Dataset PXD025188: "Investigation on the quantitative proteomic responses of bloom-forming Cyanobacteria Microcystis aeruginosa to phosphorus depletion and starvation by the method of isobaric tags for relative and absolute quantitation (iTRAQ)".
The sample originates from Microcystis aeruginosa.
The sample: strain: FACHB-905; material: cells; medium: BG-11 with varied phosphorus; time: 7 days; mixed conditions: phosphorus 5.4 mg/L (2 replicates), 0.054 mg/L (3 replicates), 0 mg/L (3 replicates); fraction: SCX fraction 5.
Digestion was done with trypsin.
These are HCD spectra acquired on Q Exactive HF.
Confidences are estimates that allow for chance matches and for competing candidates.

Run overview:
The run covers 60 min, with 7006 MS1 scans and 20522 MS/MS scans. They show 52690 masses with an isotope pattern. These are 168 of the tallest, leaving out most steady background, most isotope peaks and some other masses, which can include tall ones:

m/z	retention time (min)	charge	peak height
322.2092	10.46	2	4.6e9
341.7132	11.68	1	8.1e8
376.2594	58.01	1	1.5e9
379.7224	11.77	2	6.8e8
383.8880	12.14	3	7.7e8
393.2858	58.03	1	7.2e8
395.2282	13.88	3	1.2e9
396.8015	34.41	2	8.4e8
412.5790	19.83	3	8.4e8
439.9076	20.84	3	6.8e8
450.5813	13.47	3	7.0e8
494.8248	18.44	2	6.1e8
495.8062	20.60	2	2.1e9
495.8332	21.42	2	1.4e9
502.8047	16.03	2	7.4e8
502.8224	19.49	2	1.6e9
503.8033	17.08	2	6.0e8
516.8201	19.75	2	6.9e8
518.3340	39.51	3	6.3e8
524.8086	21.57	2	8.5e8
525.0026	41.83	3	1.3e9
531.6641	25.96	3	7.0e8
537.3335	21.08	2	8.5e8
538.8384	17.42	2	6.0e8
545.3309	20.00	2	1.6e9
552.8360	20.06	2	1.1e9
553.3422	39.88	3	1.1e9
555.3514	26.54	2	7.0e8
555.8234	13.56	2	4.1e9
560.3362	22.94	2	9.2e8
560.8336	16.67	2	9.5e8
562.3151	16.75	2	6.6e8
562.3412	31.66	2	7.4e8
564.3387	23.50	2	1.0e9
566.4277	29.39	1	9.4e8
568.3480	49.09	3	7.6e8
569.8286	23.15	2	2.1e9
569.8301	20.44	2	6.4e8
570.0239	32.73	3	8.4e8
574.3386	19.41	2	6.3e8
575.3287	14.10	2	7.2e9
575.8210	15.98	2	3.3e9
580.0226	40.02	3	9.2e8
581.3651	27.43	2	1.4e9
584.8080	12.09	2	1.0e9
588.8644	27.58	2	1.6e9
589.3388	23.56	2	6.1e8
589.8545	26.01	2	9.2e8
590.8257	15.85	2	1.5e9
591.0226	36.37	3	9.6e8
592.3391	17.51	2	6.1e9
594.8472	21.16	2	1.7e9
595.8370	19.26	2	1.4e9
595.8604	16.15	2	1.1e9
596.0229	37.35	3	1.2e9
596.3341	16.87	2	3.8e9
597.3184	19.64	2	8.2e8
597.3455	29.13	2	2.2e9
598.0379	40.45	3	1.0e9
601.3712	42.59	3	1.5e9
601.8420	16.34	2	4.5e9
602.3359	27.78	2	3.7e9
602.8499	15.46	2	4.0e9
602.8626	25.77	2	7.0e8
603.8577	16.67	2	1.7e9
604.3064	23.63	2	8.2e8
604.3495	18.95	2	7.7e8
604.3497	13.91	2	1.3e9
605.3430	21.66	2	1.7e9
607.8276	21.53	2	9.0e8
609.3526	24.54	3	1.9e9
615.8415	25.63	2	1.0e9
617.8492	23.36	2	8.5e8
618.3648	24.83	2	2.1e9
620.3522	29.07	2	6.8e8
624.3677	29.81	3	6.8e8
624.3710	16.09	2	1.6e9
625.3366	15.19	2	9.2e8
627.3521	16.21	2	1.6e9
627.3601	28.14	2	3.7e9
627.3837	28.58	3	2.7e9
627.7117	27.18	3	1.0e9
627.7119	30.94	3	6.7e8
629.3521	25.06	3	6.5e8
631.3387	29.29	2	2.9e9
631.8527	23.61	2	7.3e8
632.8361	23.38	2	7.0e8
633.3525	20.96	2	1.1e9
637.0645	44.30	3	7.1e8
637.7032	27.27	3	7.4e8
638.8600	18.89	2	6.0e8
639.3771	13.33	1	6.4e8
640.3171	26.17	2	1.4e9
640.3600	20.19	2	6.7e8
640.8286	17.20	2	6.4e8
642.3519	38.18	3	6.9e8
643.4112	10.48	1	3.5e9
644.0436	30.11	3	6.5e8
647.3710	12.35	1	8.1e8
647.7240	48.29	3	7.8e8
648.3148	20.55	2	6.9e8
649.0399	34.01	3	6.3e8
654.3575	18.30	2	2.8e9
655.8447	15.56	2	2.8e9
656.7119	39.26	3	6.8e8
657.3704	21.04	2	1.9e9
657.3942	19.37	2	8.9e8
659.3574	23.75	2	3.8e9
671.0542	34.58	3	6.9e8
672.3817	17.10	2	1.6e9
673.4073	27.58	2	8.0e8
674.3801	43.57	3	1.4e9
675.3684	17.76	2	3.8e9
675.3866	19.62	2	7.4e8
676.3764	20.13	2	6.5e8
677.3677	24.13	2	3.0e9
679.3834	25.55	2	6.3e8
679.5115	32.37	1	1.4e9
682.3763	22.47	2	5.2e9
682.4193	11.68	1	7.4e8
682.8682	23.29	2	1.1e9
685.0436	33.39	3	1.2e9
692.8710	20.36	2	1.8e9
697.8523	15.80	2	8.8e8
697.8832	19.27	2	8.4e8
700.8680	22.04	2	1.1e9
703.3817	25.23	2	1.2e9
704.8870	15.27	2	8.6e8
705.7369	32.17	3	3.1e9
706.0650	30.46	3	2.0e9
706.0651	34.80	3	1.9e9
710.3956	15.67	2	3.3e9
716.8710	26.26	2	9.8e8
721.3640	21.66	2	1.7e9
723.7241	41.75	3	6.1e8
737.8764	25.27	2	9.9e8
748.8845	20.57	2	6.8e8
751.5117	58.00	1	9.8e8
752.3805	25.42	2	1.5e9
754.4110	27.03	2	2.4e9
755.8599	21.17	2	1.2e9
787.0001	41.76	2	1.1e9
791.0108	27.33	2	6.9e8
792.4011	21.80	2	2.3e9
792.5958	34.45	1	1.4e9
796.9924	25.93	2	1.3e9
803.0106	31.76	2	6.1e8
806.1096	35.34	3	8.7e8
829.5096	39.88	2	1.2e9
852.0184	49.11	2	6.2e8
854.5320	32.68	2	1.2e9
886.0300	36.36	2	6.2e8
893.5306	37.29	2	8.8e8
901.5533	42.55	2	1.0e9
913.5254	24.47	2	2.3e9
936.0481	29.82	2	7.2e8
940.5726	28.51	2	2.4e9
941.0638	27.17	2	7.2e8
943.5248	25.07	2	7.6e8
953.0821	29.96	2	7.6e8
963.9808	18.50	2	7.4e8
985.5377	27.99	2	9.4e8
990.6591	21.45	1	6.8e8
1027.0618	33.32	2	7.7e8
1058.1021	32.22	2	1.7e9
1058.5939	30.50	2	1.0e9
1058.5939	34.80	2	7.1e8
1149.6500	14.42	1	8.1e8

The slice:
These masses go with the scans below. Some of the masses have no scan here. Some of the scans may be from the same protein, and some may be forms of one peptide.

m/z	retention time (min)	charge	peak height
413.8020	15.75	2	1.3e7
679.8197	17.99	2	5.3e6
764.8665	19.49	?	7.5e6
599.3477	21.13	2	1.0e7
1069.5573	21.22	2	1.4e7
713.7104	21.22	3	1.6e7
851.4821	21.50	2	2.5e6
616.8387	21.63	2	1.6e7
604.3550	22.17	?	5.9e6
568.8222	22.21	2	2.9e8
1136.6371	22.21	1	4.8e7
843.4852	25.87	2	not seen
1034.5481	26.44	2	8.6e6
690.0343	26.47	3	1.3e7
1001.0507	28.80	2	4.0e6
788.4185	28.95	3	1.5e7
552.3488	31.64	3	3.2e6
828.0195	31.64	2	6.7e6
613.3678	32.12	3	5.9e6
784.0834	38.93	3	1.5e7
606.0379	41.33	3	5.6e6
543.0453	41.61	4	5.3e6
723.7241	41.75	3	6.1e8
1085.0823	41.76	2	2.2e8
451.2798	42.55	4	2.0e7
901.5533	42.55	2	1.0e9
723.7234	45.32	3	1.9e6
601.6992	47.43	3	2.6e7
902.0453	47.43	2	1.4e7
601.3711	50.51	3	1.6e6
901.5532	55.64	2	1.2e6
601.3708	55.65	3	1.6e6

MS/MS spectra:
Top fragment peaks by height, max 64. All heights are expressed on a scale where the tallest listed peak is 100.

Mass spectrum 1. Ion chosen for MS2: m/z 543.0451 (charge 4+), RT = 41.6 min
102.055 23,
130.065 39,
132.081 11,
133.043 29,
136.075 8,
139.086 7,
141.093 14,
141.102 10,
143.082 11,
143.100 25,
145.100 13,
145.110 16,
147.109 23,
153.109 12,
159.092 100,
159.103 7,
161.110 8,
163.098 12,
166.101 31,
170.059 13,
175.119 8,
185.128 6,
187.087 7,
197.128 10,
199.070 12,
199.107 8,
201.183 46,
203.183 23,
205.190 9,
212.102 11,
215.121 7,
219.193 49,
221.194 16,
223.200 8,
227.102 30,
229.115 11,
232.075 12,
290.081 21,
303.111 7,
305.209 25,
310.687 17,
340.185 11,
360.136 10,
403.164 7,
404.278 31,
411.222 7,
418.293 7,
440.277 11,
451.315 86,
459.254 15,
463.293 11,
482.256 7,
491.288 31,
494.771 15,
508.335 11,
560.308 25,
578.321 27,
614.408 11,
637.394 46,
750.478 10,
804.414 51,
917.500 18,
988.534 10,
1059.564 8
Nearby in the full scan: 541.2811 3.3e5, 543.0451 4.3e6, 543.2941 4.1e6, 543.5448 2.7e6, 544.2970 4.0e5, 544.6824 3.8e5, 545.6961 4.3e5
Rank 1: [+304.2054]-WSPELAAAC[+57.0215]ELWK[+304.2054] - 99%
Source protein: Ribulose bisphosphate carboxylase large chain (cbbL, B0JVL8)
Peaks accounted for: 451.315 y1 | 637.394 y2 | 750.478 y3 | 491.288 b1 | 578.321 b2 | 804.414 b4 | 917.500 b5 | 988.534 b6 | 1059.564 b7 | 310.687 y2-NH3²⁺ | 560.308 b2-H2O | 463.293 a1 | 303.111 int. AAC[+57.0215] | 340.185 int. PEL | 403.164 int. C[+57.0215]EL | 411.222 int. PELA | 482.256 int. PELAA | 102.055 Imm-E | 133.043 Imm-C(cam) | 159.092 Imm-W | 305.209 intact tag

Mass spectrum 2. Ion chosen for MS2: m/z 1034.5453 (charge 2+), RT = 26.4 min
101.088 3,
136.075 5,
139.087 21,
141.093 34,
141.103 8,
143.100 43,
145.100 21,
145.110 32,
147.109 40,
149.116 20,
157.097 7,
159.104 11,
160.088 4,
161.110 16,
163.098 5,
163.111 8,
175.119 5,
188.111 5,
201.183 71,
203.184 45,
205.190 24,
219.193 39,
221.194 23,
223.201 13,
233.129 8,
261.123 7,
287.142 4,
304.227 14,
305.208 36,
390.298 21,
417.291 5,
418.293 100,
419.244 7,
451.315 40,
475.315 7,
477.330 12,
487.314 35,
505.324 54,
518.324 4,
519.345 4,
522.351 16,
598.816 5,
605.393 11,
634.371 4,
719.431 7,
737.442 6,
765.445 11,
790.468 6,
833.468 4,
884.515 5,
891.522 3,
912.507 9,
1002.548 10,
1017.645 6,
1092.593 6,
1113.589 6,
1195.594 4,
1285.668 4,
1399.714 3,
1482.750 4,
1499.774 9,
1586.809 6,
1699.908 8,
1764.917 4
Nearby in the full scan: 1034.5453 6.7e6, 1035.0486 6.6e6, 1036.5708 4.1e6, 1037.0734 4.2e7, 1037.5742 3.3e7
Rank 1: [+304.2054]-LSPYFSNTANM[+15.9949]AK[+304.2054] - 90%
Source protein: Dihydroorotate dehydrogenase (MAE_38150, B0JPR3)
Peaks accounted for: 451.315 y1 | 522.351 y2 | 418.293 b1 | 505.324 b2 | 765.445 b4 | 912.507 b5 | 1113.589 b7 | 1285.668 b9 | 1399.714 b10 | 605.393 y3-CH4SO | 719.431 y4-CH4SO | 790.468 y5-CH4SO | 1092.593 y8-CH4SO | 1499.774 y11-CH4SO | 1586.809 y12-CH4SO | 487.314 b2-H2O | 1482.750 b11-CH4SO | 390.298 a1 | 477.330 a2 | 737.442 a4 | 884.515 a5 | 1002.548 p-CH4SO²⁺ | 136.075 Imm-Y | 305.208 intact tag

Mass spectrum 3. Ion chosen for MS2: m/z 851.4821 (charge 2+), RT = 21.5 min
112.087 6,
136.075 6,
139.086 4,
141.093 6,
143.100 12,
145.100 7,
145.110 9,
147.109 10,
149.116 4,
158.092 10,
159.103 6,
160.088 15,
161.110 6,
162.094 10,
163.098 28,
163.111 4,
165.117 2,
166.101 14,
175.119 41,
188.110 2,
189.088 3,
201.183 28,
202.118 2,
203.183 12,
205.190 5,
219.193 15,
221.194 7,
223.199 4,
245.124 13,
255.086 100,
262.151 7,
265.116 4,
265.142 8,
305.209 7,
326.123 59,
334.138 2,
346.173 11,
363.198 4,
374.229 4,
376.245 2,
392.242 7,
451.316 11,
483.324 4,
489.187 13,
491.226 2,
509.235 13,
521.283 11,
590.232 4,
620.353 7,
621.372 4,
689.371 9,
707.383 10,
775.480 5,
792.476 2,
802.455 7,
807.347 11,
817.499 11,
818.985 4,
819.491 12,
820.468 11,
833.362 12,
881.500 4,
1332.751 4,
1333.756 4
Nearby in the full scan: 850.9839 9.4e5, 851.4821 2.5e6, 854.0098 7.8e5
Rank 1: [+304.2054]-SEVSIPVSM[+15.9949]K[+304.2054] isolated at M+1 - 70% or another sequence or form - 30%
Source protein: Dihydroorotate dehydrogenase (MAE_38150, B0JPR3), if the peptide is right
Peaks accounted for: 451.316 y1 | 881.500 y5 | 392.242 b1 | 521.283 b2 | 620.353 b3 | 707.383 b4 | 820.468 b5 | 817.499 y5-CH4SO | 689.371 b4-H2O | 802.455 b5-H2O | 792.476 a5 | 818.985 p-CH4SO²⁺ | 305.209 intact tag | 819.491 p-CH4SO²⁺+i

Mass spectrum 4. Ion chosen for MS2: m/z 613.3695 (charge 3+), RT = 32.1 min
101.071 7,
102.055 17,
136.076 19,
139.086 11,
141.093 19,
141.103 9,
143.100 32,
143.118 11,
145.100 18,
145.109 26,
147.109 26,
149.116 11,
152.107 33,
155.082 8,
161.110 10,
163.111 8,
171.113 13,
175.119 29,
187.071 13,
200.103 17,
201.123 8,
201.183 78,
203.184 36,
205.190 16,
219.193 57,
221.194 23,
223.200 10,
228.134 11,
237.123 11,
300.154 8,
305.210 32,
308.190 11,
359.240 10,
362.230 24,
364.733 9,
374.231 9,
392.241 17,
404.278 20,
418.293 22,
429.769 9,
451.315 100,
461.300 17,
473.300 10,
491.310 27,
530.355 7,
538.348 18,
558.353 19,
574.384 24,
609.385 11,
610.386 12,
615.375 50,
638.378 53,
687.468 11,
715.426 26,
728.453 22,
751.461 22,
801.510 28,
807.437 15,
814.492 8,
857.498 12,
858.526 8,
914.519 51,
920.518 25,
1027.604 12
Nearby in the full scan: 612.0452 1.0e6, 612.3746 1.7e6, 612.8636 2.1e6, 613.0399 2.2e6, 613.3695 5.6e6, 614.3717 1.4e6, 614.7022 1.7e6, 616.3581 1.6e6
Rank 1: [+304.2054]-VGLLNIGEEASK[+304.2054] - 90%
Source protein: Phosphate acyltransferase (plsX, B0JXE3)
Peaks accounted for: 451.315 y1 | 538.348 y2 | 609.385 y3 | 404.278 b1 | 461.300 b2 | 574.384 b3 | 687.468 b4 | 801.510 b5 | 102.055 Imm-E | 305.210 intact tag

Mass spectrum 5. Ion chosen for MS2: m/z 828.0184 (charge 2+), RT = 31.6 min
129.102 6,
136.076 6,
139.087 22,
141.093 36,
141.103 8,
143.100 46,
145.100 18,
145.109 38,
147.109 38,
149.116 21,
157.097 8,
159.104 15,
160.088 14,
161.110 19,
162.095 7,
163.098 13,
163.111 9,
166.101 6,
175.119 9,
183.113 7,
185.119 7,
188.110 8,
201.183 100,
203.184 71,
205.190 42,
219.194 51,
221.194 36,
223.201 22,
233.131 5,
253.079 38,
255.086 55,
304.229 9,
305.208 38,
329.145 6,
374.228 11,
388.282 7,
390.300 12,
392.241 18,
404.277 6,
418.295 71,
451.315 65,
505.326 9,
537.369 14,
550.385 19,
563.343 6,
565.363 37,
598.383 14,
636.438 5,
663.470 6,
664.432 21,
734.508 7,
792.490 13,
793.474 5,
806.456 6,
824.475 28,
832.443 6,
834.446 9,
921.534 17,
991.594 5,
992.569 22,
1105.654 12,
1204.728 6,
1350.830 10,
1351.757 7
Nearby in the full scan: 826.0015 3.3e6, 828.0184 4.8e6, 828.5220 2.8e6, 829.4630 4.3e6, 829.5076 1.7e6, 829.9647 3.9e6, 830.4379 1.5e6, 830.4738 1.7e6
Rank 1: [+304.2054]-LFVQEAIVK[+304.2054] - 99%
Source protein: Ribulose bisphosphate carboxylase large chain (cbbL, B0JVL8)
Peaks accounted for: 451.315 y1 | 550.385 y2 | 663.470 y3 | 734.508 y4 | 418.295 b1 | 565.363 b2 | 664.432 b3 | 792.490 b4 | 921.534 b5 | 992.569 b6 | 1105.654 b7 | 1204.728 b8 | 390.300 a1 | 537.369 a2 | 636.438 a3 | 329.145 int. QEA

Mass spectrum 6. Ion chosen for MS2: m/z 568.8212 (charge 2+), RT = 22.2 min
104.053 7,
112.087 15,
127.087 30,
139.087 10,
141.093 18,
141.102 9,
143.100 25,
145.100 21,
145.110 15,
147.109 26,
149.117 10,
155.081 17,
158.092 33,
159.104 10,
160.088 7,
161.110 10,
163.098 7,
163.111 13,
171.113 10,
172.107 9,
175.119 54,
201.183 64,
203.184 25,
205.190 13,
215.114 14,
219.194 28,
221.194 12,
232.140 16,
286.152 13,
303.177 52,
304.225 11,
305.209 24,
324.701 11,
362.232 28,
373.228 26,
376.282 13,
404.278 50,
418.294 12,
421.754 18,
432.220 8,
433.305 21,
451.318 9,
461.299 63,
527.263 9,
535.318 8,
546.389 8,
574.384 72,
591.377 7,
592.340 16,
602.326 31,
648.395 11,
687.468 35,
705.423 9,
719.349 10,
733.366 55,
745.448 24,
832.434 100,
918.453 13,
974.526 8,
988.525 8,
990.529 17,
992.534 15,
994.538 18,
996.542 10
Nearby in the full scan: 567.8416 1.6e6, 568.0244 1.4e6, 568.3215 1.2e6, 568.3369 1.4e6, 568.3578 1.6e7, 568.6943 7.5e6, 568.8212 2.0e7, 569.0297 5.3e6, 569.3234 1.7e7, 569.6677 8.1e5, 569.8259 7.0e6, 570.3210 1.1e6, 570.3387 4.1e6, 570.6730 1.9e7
Rank 1: [+304.2054]-VMGLEAGR - 99%
Source protein: DUF4090 domain-containing protein (MAE_44890, B0JTK8)
Peaks accounted for: 175.119 y1 | 232.140 y2 | 303.177 y3 | 432.220 y4 | 602.326 y6 | 733.366 y7 | 404.278 b1 | 535.318 b2 | 592.340 b3 | 705.423 b4 | 158.092 y1-NH3 | 215.114 y2-NH3 | 286.152 y3-NH3 | 376.282 a1 | 104.053 Imm-M | 112.087 Imm-R-NH3

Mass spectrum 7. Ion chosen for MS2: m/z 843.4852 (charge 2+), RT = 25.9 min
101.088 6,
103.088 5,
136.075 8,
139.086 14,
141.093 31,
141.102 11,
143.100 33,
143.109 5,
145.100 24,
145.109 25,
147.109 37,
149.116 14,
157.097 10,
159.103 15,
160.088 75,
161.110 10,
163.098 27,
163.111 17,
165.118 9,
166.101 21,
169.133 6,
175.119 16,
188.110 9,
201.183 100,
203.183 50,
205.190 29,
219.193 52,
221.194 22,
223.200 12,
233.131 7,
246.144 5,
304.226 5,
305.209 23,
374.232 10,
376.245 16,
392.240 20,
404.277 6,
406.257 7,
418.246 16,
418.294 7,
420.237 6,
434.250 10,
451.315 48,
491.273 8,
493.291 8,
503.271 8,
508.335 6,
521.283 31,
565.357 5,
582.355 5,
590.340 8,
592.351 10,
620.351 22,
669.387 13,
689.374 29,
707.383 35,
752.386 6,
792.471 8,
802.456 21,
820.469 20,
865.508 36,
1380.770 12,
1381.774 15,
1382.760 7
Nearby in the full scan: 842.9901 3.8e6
Rank 1: [+304.2054]-SEVSIPVSMK[+304.2054] isolated at M+1 - 99%
Source protein: Dihydroorotate dehydrogenase (MAE_38150, B0JPR3)
Peaks accounted for: 451.315 y1 | 582.355 y2 | 669.387 y3 | 865.508 y5 | 392.240 b1 | 521.283 b2 | 620.351 b3 | 707.383 b4 | 820.469 b5 | 503.271 b2-H2O | 689.374 b4-H2O | 802.456 b5-H2O | 493.291 a2 | 592.351 a3 | 792.471 a5 | 305.209 intact tag

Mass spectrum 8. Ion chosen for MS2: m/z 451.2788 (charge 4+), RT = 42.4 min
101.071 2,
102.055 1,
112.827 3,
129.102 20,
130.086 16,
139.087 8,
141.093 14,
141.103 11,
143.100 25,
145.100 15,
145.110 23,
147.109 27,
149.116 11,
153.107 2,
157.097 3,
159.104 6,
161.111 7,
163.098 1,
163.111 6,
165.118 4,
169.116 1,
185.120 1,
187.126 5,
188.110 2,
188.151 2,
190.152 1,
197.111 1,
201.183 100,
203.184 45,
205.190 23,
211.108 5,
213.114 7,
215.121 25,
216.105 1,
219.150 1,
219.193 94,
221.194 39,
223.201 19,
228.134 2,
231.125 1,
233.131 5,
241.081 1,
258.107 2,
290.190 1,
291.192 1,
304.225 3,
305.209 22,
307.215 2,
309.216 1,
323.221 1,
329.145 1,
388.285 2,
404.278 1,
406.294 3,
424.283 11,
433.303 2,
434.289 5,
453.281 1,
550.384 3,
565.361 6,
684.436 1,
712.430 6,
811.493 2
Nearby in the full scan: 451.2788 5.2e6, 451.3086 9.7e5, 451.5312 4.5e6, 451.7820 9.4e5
Relative to scan 5, the neutral mass is about 147.06 Da heavier. Recurring here: that scan's y2. Moved by the same mass: that scan's b1 to 565.361 (b2 here), b2 to 712.430 (b3 here), b3 to 811.493 (b4 here).
Rank 1: [+304.2054]-FLFVQEAIVK[+304.2054] - 90%
Source protein: Ribulose bisphosphate carboxylase large chain (cbbL, B0JVL8)
Peaks accounted for: 550.384 y2 | 565.361 b2 | 712.430 b3 | 811.493 b4 | 434.289 y1-NH3 | 424.283 a1 | 684.436 a3 | 101.071 Imm-Q | 102.055 Imm-E

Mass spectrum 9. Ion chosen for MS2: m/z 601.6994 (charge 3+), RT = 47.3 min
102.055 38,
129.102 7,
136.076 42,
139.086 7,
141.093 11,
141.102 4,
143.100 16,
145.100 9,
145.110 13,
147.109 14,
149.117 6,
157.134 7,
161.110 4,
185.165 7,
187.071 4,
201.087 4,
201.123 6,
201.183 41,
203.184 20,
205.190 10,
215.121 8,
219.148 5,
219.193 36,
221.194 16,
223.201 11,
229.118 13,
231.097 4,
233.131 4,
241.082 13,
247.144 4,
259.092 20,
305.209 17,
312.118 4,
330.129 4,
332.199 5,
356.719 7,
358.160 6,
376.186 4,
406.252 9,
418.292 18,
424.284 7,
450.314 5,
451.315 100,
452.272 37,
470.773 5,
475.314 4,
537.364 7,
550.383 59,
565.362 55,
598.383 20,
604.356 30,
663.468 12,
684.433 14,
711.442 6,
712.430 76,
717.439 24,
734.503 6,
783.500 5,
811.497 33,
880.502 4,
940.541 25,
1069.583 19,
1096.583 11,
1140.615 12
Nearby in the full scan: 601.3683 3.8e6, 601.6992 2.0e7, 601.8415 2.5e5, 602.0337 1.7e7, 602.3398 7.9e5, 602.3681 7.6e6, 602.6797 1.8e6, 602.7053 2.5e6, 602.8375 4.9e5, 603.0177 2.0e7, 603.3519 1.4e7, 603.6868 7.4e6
Against scan 8, the neutral mass is about 0.99 Da heavier. Recurring here: scan 8's b2, b3, b4 and y2.
Rank 1: [+304.2054]-FLFVQ[+0.9840]EAIVK[+304.2054] - 99%
Source protein: Ribulose bisphosphate carboxylase large chain (cbbL, B0JVL8)
Peaks accounted for: 451.315 y1 | 550.383 y2 | 663.468 y3 | 734.503 y4 | 565.362 b2 | 712.430 b3 | 811.497 b4 | 940.541 b5 | 1069.583 b6 | 1140.615 b7 | 424.284 a1 | 537.364 a2 | 684.433 a3 | 783.500 a4 | 201.087 int. EA | 201.123 int. VQ[+0.9840]-CO | 219.148 int. FV-CO | 229.118 int. VQ[+0.9840] | 231.097 int. Q[+0.9840]E-CO | 241.082 int. Q[+0.9840]E-H2O | 247.144 int. FV | 259.092 int. Q[+0.9840]E | 312.118 int. Q[+0.9840]EA-H2O | 330.129 int. Q[+0.9840]EA | 358.160 int. VQ[+0.9840]E | 376.186 int. FVQ[+0.9840] | 102.055 Imm-E | 305.209 intact tag

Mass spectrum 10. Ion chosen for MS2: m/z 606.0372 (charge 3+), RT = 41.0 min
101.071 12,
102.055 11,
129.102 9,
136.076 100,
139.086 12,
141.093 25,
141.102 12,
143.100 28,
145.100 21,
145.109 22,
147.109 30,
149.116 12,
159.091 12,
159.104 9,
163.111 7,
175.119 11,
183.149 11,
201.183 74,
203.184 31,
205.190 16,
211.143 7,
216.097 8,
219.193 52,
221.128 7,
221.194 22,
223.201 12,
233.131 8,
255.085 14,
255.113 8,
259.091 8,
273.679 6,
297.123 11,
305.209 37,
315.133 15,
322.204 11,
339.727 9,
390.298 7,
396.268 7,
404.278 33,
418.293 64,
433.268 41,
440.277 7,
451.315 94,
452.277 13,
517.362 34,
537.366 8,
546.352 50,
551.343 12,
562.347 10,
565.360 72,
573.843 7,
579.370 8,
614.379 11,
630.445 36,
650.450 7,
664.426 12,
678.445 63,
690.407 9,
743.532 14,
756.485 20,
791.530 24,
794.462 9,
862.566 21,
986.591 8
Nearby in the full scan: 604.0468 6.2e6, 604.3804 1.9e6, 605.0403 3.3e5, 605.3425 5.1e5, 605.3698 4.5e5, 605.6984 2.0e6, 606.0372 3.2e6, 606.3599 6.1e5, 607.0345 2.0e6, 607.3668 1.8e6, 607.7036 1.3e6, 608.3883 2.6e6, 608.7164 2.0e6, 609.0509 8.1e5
Rank 1: [+304.2054]-QLPIFTFVNK[+304.2054] isolated at M+1 - 99%
Source protein: Peptide chain release factor 3 (prfC, B0JIY7)
Peaks accounted for: 451.315 y1 | 565.360 y2 | 664.426 y3 | 433.268 b1 | 546.352 b2 | 756.485 b4 | 794.462 y4-NH3 | 986.591 b6-H2O | 101.071 Imm-Q | 305.209 intact tag

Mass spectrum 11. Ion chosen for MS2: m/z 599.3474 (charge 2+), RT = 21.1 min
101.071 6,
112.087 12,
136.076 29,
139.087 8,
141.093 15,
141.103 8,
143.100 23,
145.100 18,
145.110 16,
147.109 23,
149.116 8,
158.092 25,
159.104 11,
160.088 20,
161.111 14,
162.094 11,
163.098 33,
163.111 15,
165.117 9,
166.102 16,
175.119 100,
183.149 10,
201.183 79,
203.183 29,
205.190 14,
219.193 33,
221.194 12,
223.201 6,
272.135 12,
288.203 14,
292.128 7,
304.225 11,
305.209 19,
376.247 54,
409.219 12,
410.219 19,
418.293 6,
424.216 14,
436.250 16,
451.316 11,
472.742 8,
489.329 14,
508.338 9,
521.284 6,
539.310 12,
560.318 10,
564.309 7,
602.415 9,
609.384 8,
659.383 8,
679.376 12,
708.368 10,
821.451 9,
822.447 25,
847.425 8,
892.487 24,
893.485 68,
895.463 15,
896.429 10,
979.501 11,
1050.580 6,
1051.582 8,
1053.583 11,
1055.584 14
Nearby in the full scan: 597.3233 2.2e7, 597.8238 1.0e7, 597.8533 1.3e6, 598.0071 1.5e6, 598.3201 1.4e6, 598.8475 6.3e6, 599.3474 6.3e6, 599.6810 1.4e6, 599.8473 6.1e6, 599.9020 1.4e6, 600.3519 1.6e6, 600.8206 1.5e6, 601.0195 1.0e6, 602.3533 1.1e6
Rank 1: [+304.2054]-AYVSALNR - 98%
Source protein: 2-isopropylmalate synthase (leuA, B0JGK2)
Peaks accounted for: 175.119 y1 | 560.318 y5 | 659.383 y6 | 822.447 y7 | 376.247 b1 | 539.310 b2 | 158.092 y1-NH3 | 272.135 y2-NH3 | 112.087 Imm-R-NH3 | 136.076 Imm-Y

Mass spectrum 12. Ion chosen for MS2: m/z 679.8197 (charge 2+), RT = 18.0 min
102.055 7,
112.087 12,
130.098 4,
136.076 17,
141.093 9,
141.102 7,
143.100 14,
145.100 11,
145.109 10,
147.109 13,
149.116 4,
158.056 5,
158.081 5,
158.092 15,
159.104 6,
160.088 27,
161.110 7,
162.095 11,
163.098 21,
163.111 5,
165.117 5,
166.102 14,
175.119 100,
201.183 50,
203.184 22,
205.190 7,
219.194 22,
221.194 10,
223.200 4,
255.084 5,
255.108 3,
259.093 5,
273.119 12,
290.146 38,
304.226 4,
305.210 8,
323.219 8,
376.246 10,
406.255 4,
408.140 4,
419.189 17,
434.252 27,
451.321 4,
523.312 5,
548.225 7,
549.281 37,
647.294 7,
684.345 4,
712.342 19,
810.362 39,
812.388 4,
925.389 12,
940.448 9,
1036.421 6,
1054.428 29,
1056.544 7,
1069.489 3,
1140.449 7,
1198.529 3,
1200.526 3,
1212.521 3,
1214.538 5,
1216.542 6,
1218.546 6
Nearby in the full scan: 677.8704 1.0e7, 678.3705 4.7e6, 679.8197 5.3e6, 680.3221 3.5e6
Rank 1: [+304.2054]-EDYVEEDR - 99%
Source protein: Ribulose bisphosphate carboxylase large chain (cbbL, B0JVL8)
Peaks accounted for: 175.119 y1 | 290.146 y2 | 419.189 y3 | 548.225 y4 | 647.294 y5 | 810.362 y6 | 925.389 y7 | 434.252 b1 | 549.281 b2 | 712.342 b3 | 940.448 b5 | 1069.489 b6 | 158.092 y1-NH3 | 273.119 y2-NH3 | 406.255 a1 | 684.345 a3 | 259.093 int. EE | 102.055 Imm-E | 112.087 Imm-R-NH3 | 136.076 Imm-Y | 305.210 intact tag

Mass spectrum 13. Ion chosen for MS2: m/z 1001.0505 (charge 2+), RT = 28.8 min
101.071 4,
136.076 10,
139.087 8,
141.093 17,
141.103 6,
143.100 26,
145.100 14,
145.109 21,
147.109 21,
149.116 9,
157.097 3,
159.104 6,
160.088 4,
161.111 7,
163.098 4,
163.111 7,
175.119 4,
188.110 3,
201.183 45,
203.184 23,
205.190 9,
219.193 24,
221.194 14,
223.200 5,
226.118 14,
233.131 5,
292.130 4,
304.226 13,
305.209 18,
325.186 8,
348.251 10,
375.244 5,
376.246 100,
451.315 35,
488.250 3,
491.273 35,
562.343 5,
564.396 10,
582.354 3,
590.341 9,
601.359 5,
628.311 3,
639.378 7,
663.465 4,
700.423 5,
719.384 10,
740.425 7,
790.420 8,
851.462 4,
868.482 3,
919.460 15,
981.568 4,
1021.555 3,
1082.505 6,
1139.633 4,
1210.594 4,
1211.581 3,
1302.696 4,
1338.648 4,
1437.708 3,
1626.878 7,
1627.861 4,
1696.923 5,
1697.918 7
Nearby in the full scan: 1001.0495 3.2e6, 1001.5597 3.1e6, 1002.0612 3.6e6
Rank 1: [+304.2054]-ADVEAEYQQVLK[+304.2054] - 90%
Source protein: DUF433 domain-containing protein (MAE_22490, B0JG66)
Peaks accounted for: 451.315 y1 | 564.396 y2 | 663.465 y3 | 376.246 b1 | 491.273 b2 | 590.341 b3 | 719.384 b4 | 790.420 b5 | 919.460 b6 | 1338.648 b9 | 1437.708 b10 | 348.251 a1 | 562.343 a3 | 101.071 Imm-Q | 136.076 Imm-Y | 305.209 intact tag
Probably mixed in: [+304.2054]-APQVYSAIQTGMK[+304.2054], 2+, precursor 1001.56. Ions: 582.354 y2 | 601.359 b3 | 639.378 y3 | 700.423 b4 | 740.425 y4 | 868.482 y5 | 981.568 y6 | 1021.555 b7 | 1139.633 y8 | 1302.696 y9 | 1626.878 y12

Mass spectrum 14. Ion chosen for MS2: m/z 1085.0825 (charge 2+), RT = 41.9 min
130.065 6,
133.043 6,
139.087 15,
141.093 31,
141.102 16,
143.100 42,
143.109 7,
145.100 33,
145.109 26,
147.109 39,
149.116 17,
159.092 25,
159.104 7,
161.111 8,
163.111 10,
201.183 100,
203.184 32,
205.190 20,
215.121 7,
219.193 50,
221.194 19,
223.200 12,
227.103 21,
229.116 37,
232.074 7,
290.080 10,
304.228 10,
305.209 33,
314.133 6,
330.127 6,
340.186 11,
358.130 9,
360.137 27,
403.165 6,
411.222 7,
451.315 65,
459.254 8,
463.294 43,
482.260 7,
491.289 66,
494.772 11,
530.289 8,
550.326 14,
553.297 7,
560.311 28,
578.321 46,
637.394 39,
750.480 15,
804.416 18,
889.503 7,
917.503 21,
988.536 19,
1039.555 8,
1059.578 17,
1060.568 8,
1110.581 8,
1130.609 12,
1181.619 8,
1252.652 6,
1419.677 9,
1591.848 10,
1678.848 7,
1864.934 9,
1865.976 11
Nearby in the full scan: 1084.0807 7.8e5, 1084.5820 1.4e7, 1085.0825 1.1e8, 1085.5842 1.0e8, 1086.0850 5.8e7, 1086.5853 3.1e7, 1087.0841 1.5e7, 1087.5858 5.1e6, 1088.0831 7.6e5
Same neutral mass as scan 1, in a different charge state and at about the same time. Recurring here: that scan's b2, b4, b5, b6, b7, y1, y2 and y3.
Rank 1: [+304.2054]-WSPELAAAC[+57.0215]ELWK[+304.2054] - 99%
Source protein: Ribulose bisphosphate carboxylase large chain (cbbL, B0JVL8)
Peaks accounted for: 451.315 y1 | 637.394 y2 | 750.480 y3 | 1039.555 y5 | 1110.581 y6 | 1181.619 y7 | 1252.652 y8 | 1591.848 y11 | 1678.848 y12 | 491.289 b1 | 578.321 b2 | 804.416 b4 | 917.503 b5 | 988.536 b6 | 1059.578 b7 | 1130.609 b8 | 1419.677 b10 | 560.311 b2-H2O | 463.294 a1 | 550.326 a2 | 889.503 a5 | 314.133 int. SPE | 340.186 int. PEL | 403.165 int. C[+57.0215]EL | 411.222 int. PELA | 482.260 int. PELAA | 553.297 int. PELAAA | 133.043 Imm-C(cam) | 159.092 Imm-W | 305.209 intact tag

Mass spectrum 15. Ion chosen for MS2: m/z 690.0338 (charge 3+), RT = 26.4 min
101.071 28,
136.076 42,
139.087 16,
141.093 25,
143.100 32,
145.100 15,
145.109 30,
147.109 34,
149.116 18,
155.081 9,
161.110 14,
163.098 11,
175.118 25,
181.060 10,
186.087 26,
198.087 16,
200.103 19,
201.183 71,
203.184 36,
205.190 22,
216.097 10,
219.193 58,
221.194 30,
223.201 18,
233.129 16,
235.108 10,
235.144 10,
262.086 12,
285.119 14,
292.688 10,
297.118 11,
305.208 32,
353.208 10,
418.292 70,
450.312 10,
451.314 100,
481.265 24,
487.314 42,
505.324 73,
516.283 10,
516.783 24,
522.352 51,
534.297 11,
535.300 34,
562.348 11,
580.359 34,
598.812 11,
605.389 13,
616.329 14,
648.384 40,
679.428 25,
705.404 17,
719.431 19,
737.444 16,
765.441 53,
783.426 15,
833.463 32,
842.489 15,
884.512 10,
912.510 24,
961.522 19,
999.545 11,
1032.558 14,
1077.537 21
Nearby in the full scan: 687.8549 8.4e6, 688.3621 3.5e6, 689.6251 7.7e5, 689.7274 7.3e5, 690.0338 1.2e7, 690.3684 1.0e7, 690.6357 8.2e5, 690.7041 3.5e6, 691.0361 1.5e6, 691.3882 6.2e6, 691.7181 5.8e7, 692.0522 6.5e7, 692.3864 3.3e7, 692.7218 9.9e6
The same neutral mass as scan 2, at another charge and at about the same time. The peaks in common include that scan's b1, b2, b4, b5, y1 and y2.
Rank 1: [+304.2054]-LSPYFSNTANM[+15.9949]AK[+304.2054] - 99%
Source protein: Dihydroorotate dehydrogenase (MAE_38150, B0JPR3)
Peaks accounted for: 451.314 y1 | 522.352 y2 | 783.426 y4 | 418.292 b1 | 505.324 b2 | 765.441 b4 | 912.510 b5 | 999.545 b6 | 605.389 y3-CH4SO | 719.431 y4-CH4SO | 487.314 b2-H2O | 737.444 a4 | 884.512 a5 | 136.076 Imm-Y | 305.208 intact tag

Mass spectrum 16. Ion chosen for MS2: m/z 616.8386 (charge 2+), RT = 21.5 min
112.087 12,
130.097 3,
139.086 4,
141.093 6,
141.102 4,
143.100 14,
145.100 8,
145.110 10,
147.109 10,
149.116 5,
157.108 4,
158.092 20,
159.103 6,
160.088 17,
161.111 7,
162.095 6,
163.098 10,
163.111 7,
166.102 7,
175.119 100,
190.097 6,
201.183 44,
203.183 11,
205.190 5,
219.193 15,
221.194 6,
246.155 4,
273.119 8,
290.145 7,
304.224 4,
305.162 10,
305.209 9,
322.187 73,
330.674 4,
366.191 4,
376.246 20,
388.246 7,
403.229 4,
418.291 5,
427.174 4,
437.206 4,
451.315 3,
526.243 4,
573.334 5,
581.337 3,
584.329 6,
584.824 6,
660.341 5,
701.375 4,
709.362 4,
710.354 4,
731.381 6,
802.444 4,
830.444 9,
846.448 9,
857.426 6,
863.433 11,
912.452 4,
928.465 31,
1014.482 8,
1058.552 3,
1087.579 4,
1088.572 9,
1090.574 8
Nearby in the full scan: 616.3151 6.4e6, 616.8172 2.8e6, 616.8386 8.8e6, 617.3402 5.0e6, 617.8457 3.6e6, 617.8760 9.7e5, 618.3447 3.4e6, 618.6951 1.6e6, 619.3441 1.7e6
Rank 1: [+304.2054]-AM[+15.9949]HAVIDR - 95%
Source protein: Ribulose bisphosphate carboxylase large chain (cbbL, B0JVL8)
Peaks accounted for: 175.119 y1 | 290.145 y2 | 403.229 y3 | 573.334 y5 | 857.426 y7 | 376.246 b1 | 660.341 b3 | 731.381 b4 | 366.191 b4²⁺ | 830.444 b5 | 1058.552 b7 | 157.108 y1-H2O | 158.092 y1-NH3 | 273.119 y2-NH3 | 112.087 Imm-R-NH3 | 305.209 intact tag

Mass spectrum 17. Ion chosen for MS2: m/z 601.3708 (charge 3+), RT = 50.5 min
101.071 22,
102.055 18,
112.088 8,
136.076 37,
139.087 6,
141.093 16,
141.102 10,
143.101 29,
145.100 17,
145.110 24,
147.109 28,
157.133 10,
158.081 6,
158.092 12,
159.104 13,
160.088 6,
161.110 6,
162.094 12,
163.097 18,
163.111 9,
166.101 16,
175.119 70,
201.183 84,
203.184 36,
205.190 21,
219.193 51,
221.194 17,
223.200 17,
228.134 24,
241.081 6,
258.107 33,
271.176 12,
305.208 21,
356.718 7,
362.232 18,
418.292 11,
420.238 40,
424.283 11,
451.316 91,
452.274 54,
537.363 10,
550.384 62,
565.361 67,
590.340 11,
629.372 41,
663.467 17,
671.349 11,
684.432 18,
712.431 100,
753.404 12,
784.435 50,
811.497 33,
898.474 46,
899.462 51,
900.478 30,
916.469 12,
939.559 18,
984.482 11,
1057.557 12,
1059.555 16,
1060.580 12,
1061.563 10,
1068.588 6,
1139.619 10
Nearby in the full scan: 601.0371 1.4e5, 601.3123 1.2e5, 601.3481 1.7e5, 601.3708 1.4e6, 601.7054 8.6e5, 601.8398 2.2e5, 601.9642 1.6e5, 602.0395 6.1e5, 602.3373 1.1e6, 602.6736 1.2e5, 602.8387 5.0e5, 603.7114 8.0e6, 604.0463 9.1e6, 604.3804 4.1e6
Same neutral mass as scan 8, in a different charge state, but 8 min later. The peaks in common include scan 8's b2, b3, b4 and y2.
Rank 1: [+304.2054]-FLFVQEAIVK[+304.2054] - 99%
Source protein: Ribulose bisphosphate carboxylase large chain (cbbL, B0JVL8)
Peaks accounted for: 451.316 y1 | 550.384 y2 | 663.467 y3 | 452.274 b1 | 565.361 b2 | 712.431 b3 | 811.497 b4 | 939.559 b5 | 1068.588 b6 | 424.283 a1 | 537.363 a2 | 684.432 a3 | 101.071 Imm-Q | 102.055 Imm-E | 305.208 intact tag

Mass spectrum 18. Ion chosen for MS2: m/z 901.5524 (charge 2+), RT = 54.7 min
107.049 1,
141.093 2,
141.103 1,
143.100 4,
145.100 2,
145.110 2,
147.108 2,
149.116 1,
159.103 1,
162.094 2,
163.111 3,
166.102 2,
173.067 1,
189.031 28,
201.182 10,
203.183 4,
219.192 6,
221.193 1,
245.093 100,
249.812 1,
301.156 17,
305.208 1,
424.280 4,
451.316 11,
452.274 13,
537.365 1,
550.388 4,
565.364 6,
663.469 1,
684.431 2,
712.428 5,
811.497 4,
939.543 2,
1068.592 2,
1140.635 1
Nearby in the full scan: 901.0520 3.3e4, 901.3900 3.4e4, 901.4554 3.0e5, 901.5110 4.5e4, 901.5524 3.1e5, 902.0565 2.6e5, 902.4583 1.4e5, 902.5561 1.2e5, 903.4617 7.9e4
Same neutral mass as scan 17, in a different charge state, but 4 min later. Recurring here: scan 17's b2, b3, b4, b5, b6, y1, y2 and y3.
Rank 1: [+304.2054]-FLFVQEAIVK[+304.2054] - 99%
Source protein: Ribulose bisphosphate carboxylase large chain (cbbL, B0JVL8)
Peaks accounted for: 451.316 y1 | 550.388 y2 | 663.469 y3 | 452.274 b1 | 565.364 b2 | 712.428 b3 | 811.497 b4 | 939.543 b5 | 1068.592 b6 | 424.280 a1 | 537.365 a2 | 684.431 a3 | 305.208 intact tag

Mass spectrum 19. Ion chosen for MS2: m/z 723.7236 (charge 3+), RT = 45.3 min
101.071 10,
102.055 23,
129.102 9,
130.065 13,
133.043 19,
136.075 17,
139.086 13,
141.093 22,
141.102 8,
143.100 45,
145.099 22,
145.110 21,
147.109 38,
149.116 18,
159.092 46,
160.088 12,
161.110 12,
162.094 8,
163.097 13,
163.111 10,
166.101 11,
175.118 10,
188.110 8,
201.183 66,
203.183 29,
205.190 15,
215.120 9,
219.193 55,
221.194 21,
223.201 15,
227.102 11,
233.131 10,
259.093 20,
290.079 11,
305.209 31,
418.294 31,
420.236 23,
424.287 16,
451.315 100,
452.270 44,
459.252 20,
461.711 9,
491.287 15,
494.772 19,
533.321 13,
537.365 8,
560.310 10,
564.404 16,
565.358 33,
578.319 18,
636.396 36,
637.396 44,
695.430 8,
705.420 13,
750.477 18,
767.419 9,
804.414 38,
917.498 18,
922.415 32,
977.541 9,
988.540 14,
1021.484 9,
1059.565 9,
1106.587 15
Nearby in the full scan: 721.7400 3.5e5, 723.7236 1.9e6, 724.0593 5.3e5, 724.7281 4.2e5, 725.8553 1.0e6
Same neutral mass as scan 14, in a different charge state, but 3 min later. Shared peaks include scan 14's b2, b4, b5, b6, b7, y1, y2 and y3.
Rank 1: [+304.2054]-WSPELAAAC[+57.0215]ELWK[+304.2054] - 99%
Source protein: Ribulose bisphosphate carboxylase large chain (cbbL, B0JVL8)
Peaks accounted for: 451.315 y1 | 637.396 y2 | 750.477 y3 | 491.287 b1 | 578.319 b2 | 804.414 b4 | 917.498 b5 | 988.540 b6 | 1059.565 b7 | 560.310 b2-H2O | 102.055 Imm-E | 133.043 Imm-C(cam) | 159.092 Imm-W | 305.209 intact tag

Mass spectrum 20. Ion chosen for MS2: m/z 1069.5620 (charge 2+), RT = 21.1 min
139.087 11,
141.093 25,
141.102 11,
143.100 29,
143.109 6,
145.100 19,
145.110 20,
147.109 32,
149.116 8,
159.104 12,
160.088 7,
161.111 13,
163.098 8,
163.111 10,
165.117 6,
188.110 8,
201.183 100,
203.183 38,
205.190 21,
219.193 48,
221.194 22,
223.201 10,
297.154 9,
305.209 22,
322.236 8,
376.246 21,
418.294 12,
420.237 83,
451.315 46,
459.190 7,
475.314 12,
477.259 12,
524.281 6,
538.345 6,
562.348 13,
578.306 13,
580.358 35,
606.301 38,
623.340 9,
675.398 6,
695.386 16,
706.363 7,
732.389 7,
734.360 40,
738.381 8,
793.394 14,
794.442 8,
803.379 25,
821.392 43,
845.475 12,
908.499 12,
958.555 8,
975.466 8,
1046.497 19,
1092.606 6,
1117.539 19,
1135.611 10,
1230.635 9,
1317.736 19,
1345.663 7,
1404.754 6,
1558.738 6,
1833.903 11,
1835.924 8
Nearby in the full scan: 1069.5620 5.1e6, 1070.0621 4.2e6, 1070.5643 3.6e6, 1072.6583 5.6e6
Rank 1: [+304.2054]-DGEQSPGAALNVDEK[+304.2054] - 99%
Source protein: 2-isopropylmalate synthase (leuA, B0JGK2)
Peaks accounted for: 451.315 y1 | 580.358 y2 | 695.386 y3 | 794.442 y4 | 908.499 y5 | 1092.606 y7 | 1317.736 y10 | 1404.754 y11 | 420.237 b1 | 477.259 b2 | 606.301 b3 | 734.360 b4 | 821.392 b5 | 975.466 b7 | 1046.497 b8 | 1117.539 b9 | 1230.635 b10 | 1558.738 b13 | 562.348 y2-H2O | 803.379 b5-H2O | 578.306 a3 | 706.363 a4 | 793.394 a5 | 297.154 int. PGAA | 524.281 int. PGAALN | 305.209 intact tag

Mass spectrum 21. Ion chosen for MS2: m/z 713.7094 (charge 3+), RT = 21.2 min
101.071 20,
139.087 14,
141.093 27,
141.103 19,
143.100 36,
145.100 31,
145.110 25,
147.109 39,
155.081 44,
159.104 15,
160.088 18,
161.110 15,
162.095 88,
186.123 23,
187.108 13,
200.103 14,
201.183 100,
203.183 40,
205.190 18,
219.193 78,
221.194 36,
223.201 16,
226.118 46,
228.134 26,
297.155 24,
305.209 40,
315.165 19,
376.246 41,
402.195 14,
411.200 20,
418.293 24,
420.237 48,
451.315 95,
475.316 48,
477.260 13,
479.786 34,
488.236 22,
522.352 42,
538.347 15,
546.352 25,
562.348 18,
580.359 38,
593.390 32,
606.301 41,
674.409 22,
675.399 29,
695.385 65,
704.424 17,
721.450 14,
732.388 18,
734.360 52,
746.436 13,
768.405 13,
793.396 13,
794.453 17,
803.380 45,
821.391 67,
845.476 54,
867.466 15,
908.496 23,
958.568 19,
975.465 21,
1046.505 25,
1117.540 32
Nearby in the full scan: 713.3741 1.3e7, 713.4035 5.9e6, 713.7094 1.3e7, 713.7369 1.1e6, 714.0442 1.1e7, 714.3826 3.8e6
Rank 1: [+304.2054]-DGEQSPGAALNVDEK[+304.2054] isolated at M+1 - 99%
Source protein: 2-isopropylmalate synthase (leuA, B0JGK2)
Peaks accounted for: 451.315 y1 | 580.359 y2 | 695.385 y3 | 794.453 y4 | 908.496 y5 | 420.237 b1 | 477.260 b2 | 606.301 b3 | 734.360 b4 | 821.391 b5 | 975.465 b7 | 1046.505 b8 | 1117.540 b9 | 562.348 y2-H2O | 803.380 b5-H2O | 793.396 a5 | 200.103 int. GAA | 226.118 int. PGA | 297.155 int. PGAA | 101.071 Imm-Q | 305.209 intact tag

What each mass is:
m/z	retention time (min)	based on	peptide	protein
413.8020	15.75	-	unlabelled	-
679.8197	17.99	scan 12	[+304.2054]-EDYVEEDR	cbbL
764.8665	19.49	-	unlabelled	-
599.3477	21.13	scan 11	[+304.2054]-AYVSALNR	leuA
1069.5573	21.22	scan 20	[+304.2054]-DGEQSPGAALNVDEK[+304.2054]	leuA
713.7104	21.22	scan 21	[+304.2054]-DGEQSPGAALNVDEK[+304.2054] isolated at M+1	leuA
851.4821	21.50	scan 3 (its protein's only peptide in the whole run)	[+304.2054]-SEVSIPVSM[+15.9949]K[+304.2054] isolated at M+1 (uncertain)	Dihydroorotate dehydrogenase (B0JPR3), if the peptide is right (rests on one peptide)
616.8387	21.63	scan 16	[+304.2054]-AM[+15.9949]HAVIDR	cbbL
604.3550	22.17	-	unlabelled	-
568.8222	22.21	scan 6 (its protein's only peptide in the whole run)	[+304.2054]-VMGLEAGR	DUF4090 domain-containing protein (B0JTK8) (rests on one peptide)
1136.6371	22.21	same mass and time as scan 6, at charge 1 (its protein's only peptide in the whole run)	[+304.2054]-VMGLEAGR	DUF4090 domain-containing protein (B0JTK8) (rests on one peptide)
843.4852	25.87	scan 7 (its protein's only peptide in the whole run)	[+304.2054]-SEVSIPVSMK[+304.2054] isolated at M+1	Dihydroorotate dehydrogenase (B0JPR3) (rests on one peptide)
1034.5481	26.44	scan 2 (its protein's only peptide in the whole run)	[+304.2054]-LSPYFSNTANM[+15.9949]AK[+304.2054]	Dihydroorotate dehydrogenase (B0JPR3) (rests on one peptide)
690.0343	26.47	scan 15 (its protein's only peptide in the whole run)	[+304.2054]-LSPYFSNTANM[+15.9949]AK[+304.2054]	Dihydroorotate dehydrogenase (B0JPR3) (rests on one peptide)
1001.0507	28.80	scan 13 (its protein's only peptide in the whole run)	[+304.2054]-ADVEAEYQQVLK[+304.2054]	DUF433 domain-containing protein (B0JG66) (rests on one peptide)
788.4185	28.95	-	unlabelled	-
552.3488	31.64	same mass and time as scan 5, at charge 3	[+304.2054]-LFVQEAIVK[+304.2054]	cbbL
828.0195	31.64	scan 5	[+304.2054]-LFVQEAIVK[+304.2054]	cbbL
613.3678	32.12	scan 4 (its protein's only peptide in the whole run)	[+304.2054]-VGLLNIGEEASK[+304.2054]	plsX (rests on one peptide)
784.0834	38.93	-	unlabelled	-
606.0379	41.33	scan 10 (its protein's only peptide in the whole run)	[+304.2054]-QLPIFTFVNK[+304.2054] isolated at M+1	prfC (rests on one peptide)
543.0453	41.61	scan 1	[+304.2054]-WSPELAAAC[+57.0215]ELWK[+304.2054]	cbbL
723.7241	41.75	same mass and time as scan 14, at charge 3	[+304.2054]-WSPELAAAC[+57.0215]ELWK[+304.2054]	cbbL
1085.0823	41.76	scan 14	[+304.2054]-WSPELAAAC[+57.0215]ELWK[+304.2054]	cbbL
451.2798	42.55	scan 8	[+304.2054]-FLFVQEAIVK[+304.2054]	cbbL
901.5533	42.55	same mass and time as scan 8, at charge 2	[+304.2054]-FLFVQEAIVK[+304.2054]	cbbL
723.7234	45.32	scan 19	[+304.2054]-WSPELAAAC[+57.0215]ELWK[+304.2054]	cbbL
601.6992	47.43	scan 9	[+304.2054]-FLFVQ[+0.9840]EAIVK[+304.2054]	cbbL
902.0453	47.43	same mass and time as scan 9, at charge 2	[+304.2054]-FLFVQ[+0.9840]EAIVK[+304.2054]	cbbL
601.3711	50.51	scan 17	[+304.2054]-FLFVQEAIVK[+304.2054]	cbbL
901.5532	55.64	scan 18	[+304.2054]-FLFVQEAIVK[+304.2054]	cbbL
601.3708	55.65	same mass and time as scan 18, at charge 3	[+304.2054]-FLFVQEAIVK[+304.2054]	cbbL

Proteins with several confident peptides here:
- Scans 1, 5, 8, 9, 12, 14, 16, 17, 18 and 19: 5 peptides of Ribulose bisphosphate carboxylase large chain (cbbL, B0JVL8). These scans cover residues 214-223, 292-299, 347-354 and 447-459 of its 471 residues.
- Scans 2, 7 and 15: 2 peptides of Dihydroorotate dehydrogenase (MAE_38150, B0JPR3). These scans cover residues 163-185 of its 341 residues. Scan 3 may belong here too.
- Scans 11, 20 and 21: 2 peptides of 2-isopropylmalate synthase (leuA, B0JGK2). These scans cover residues 17-31 and 509-516 of its 533 residues.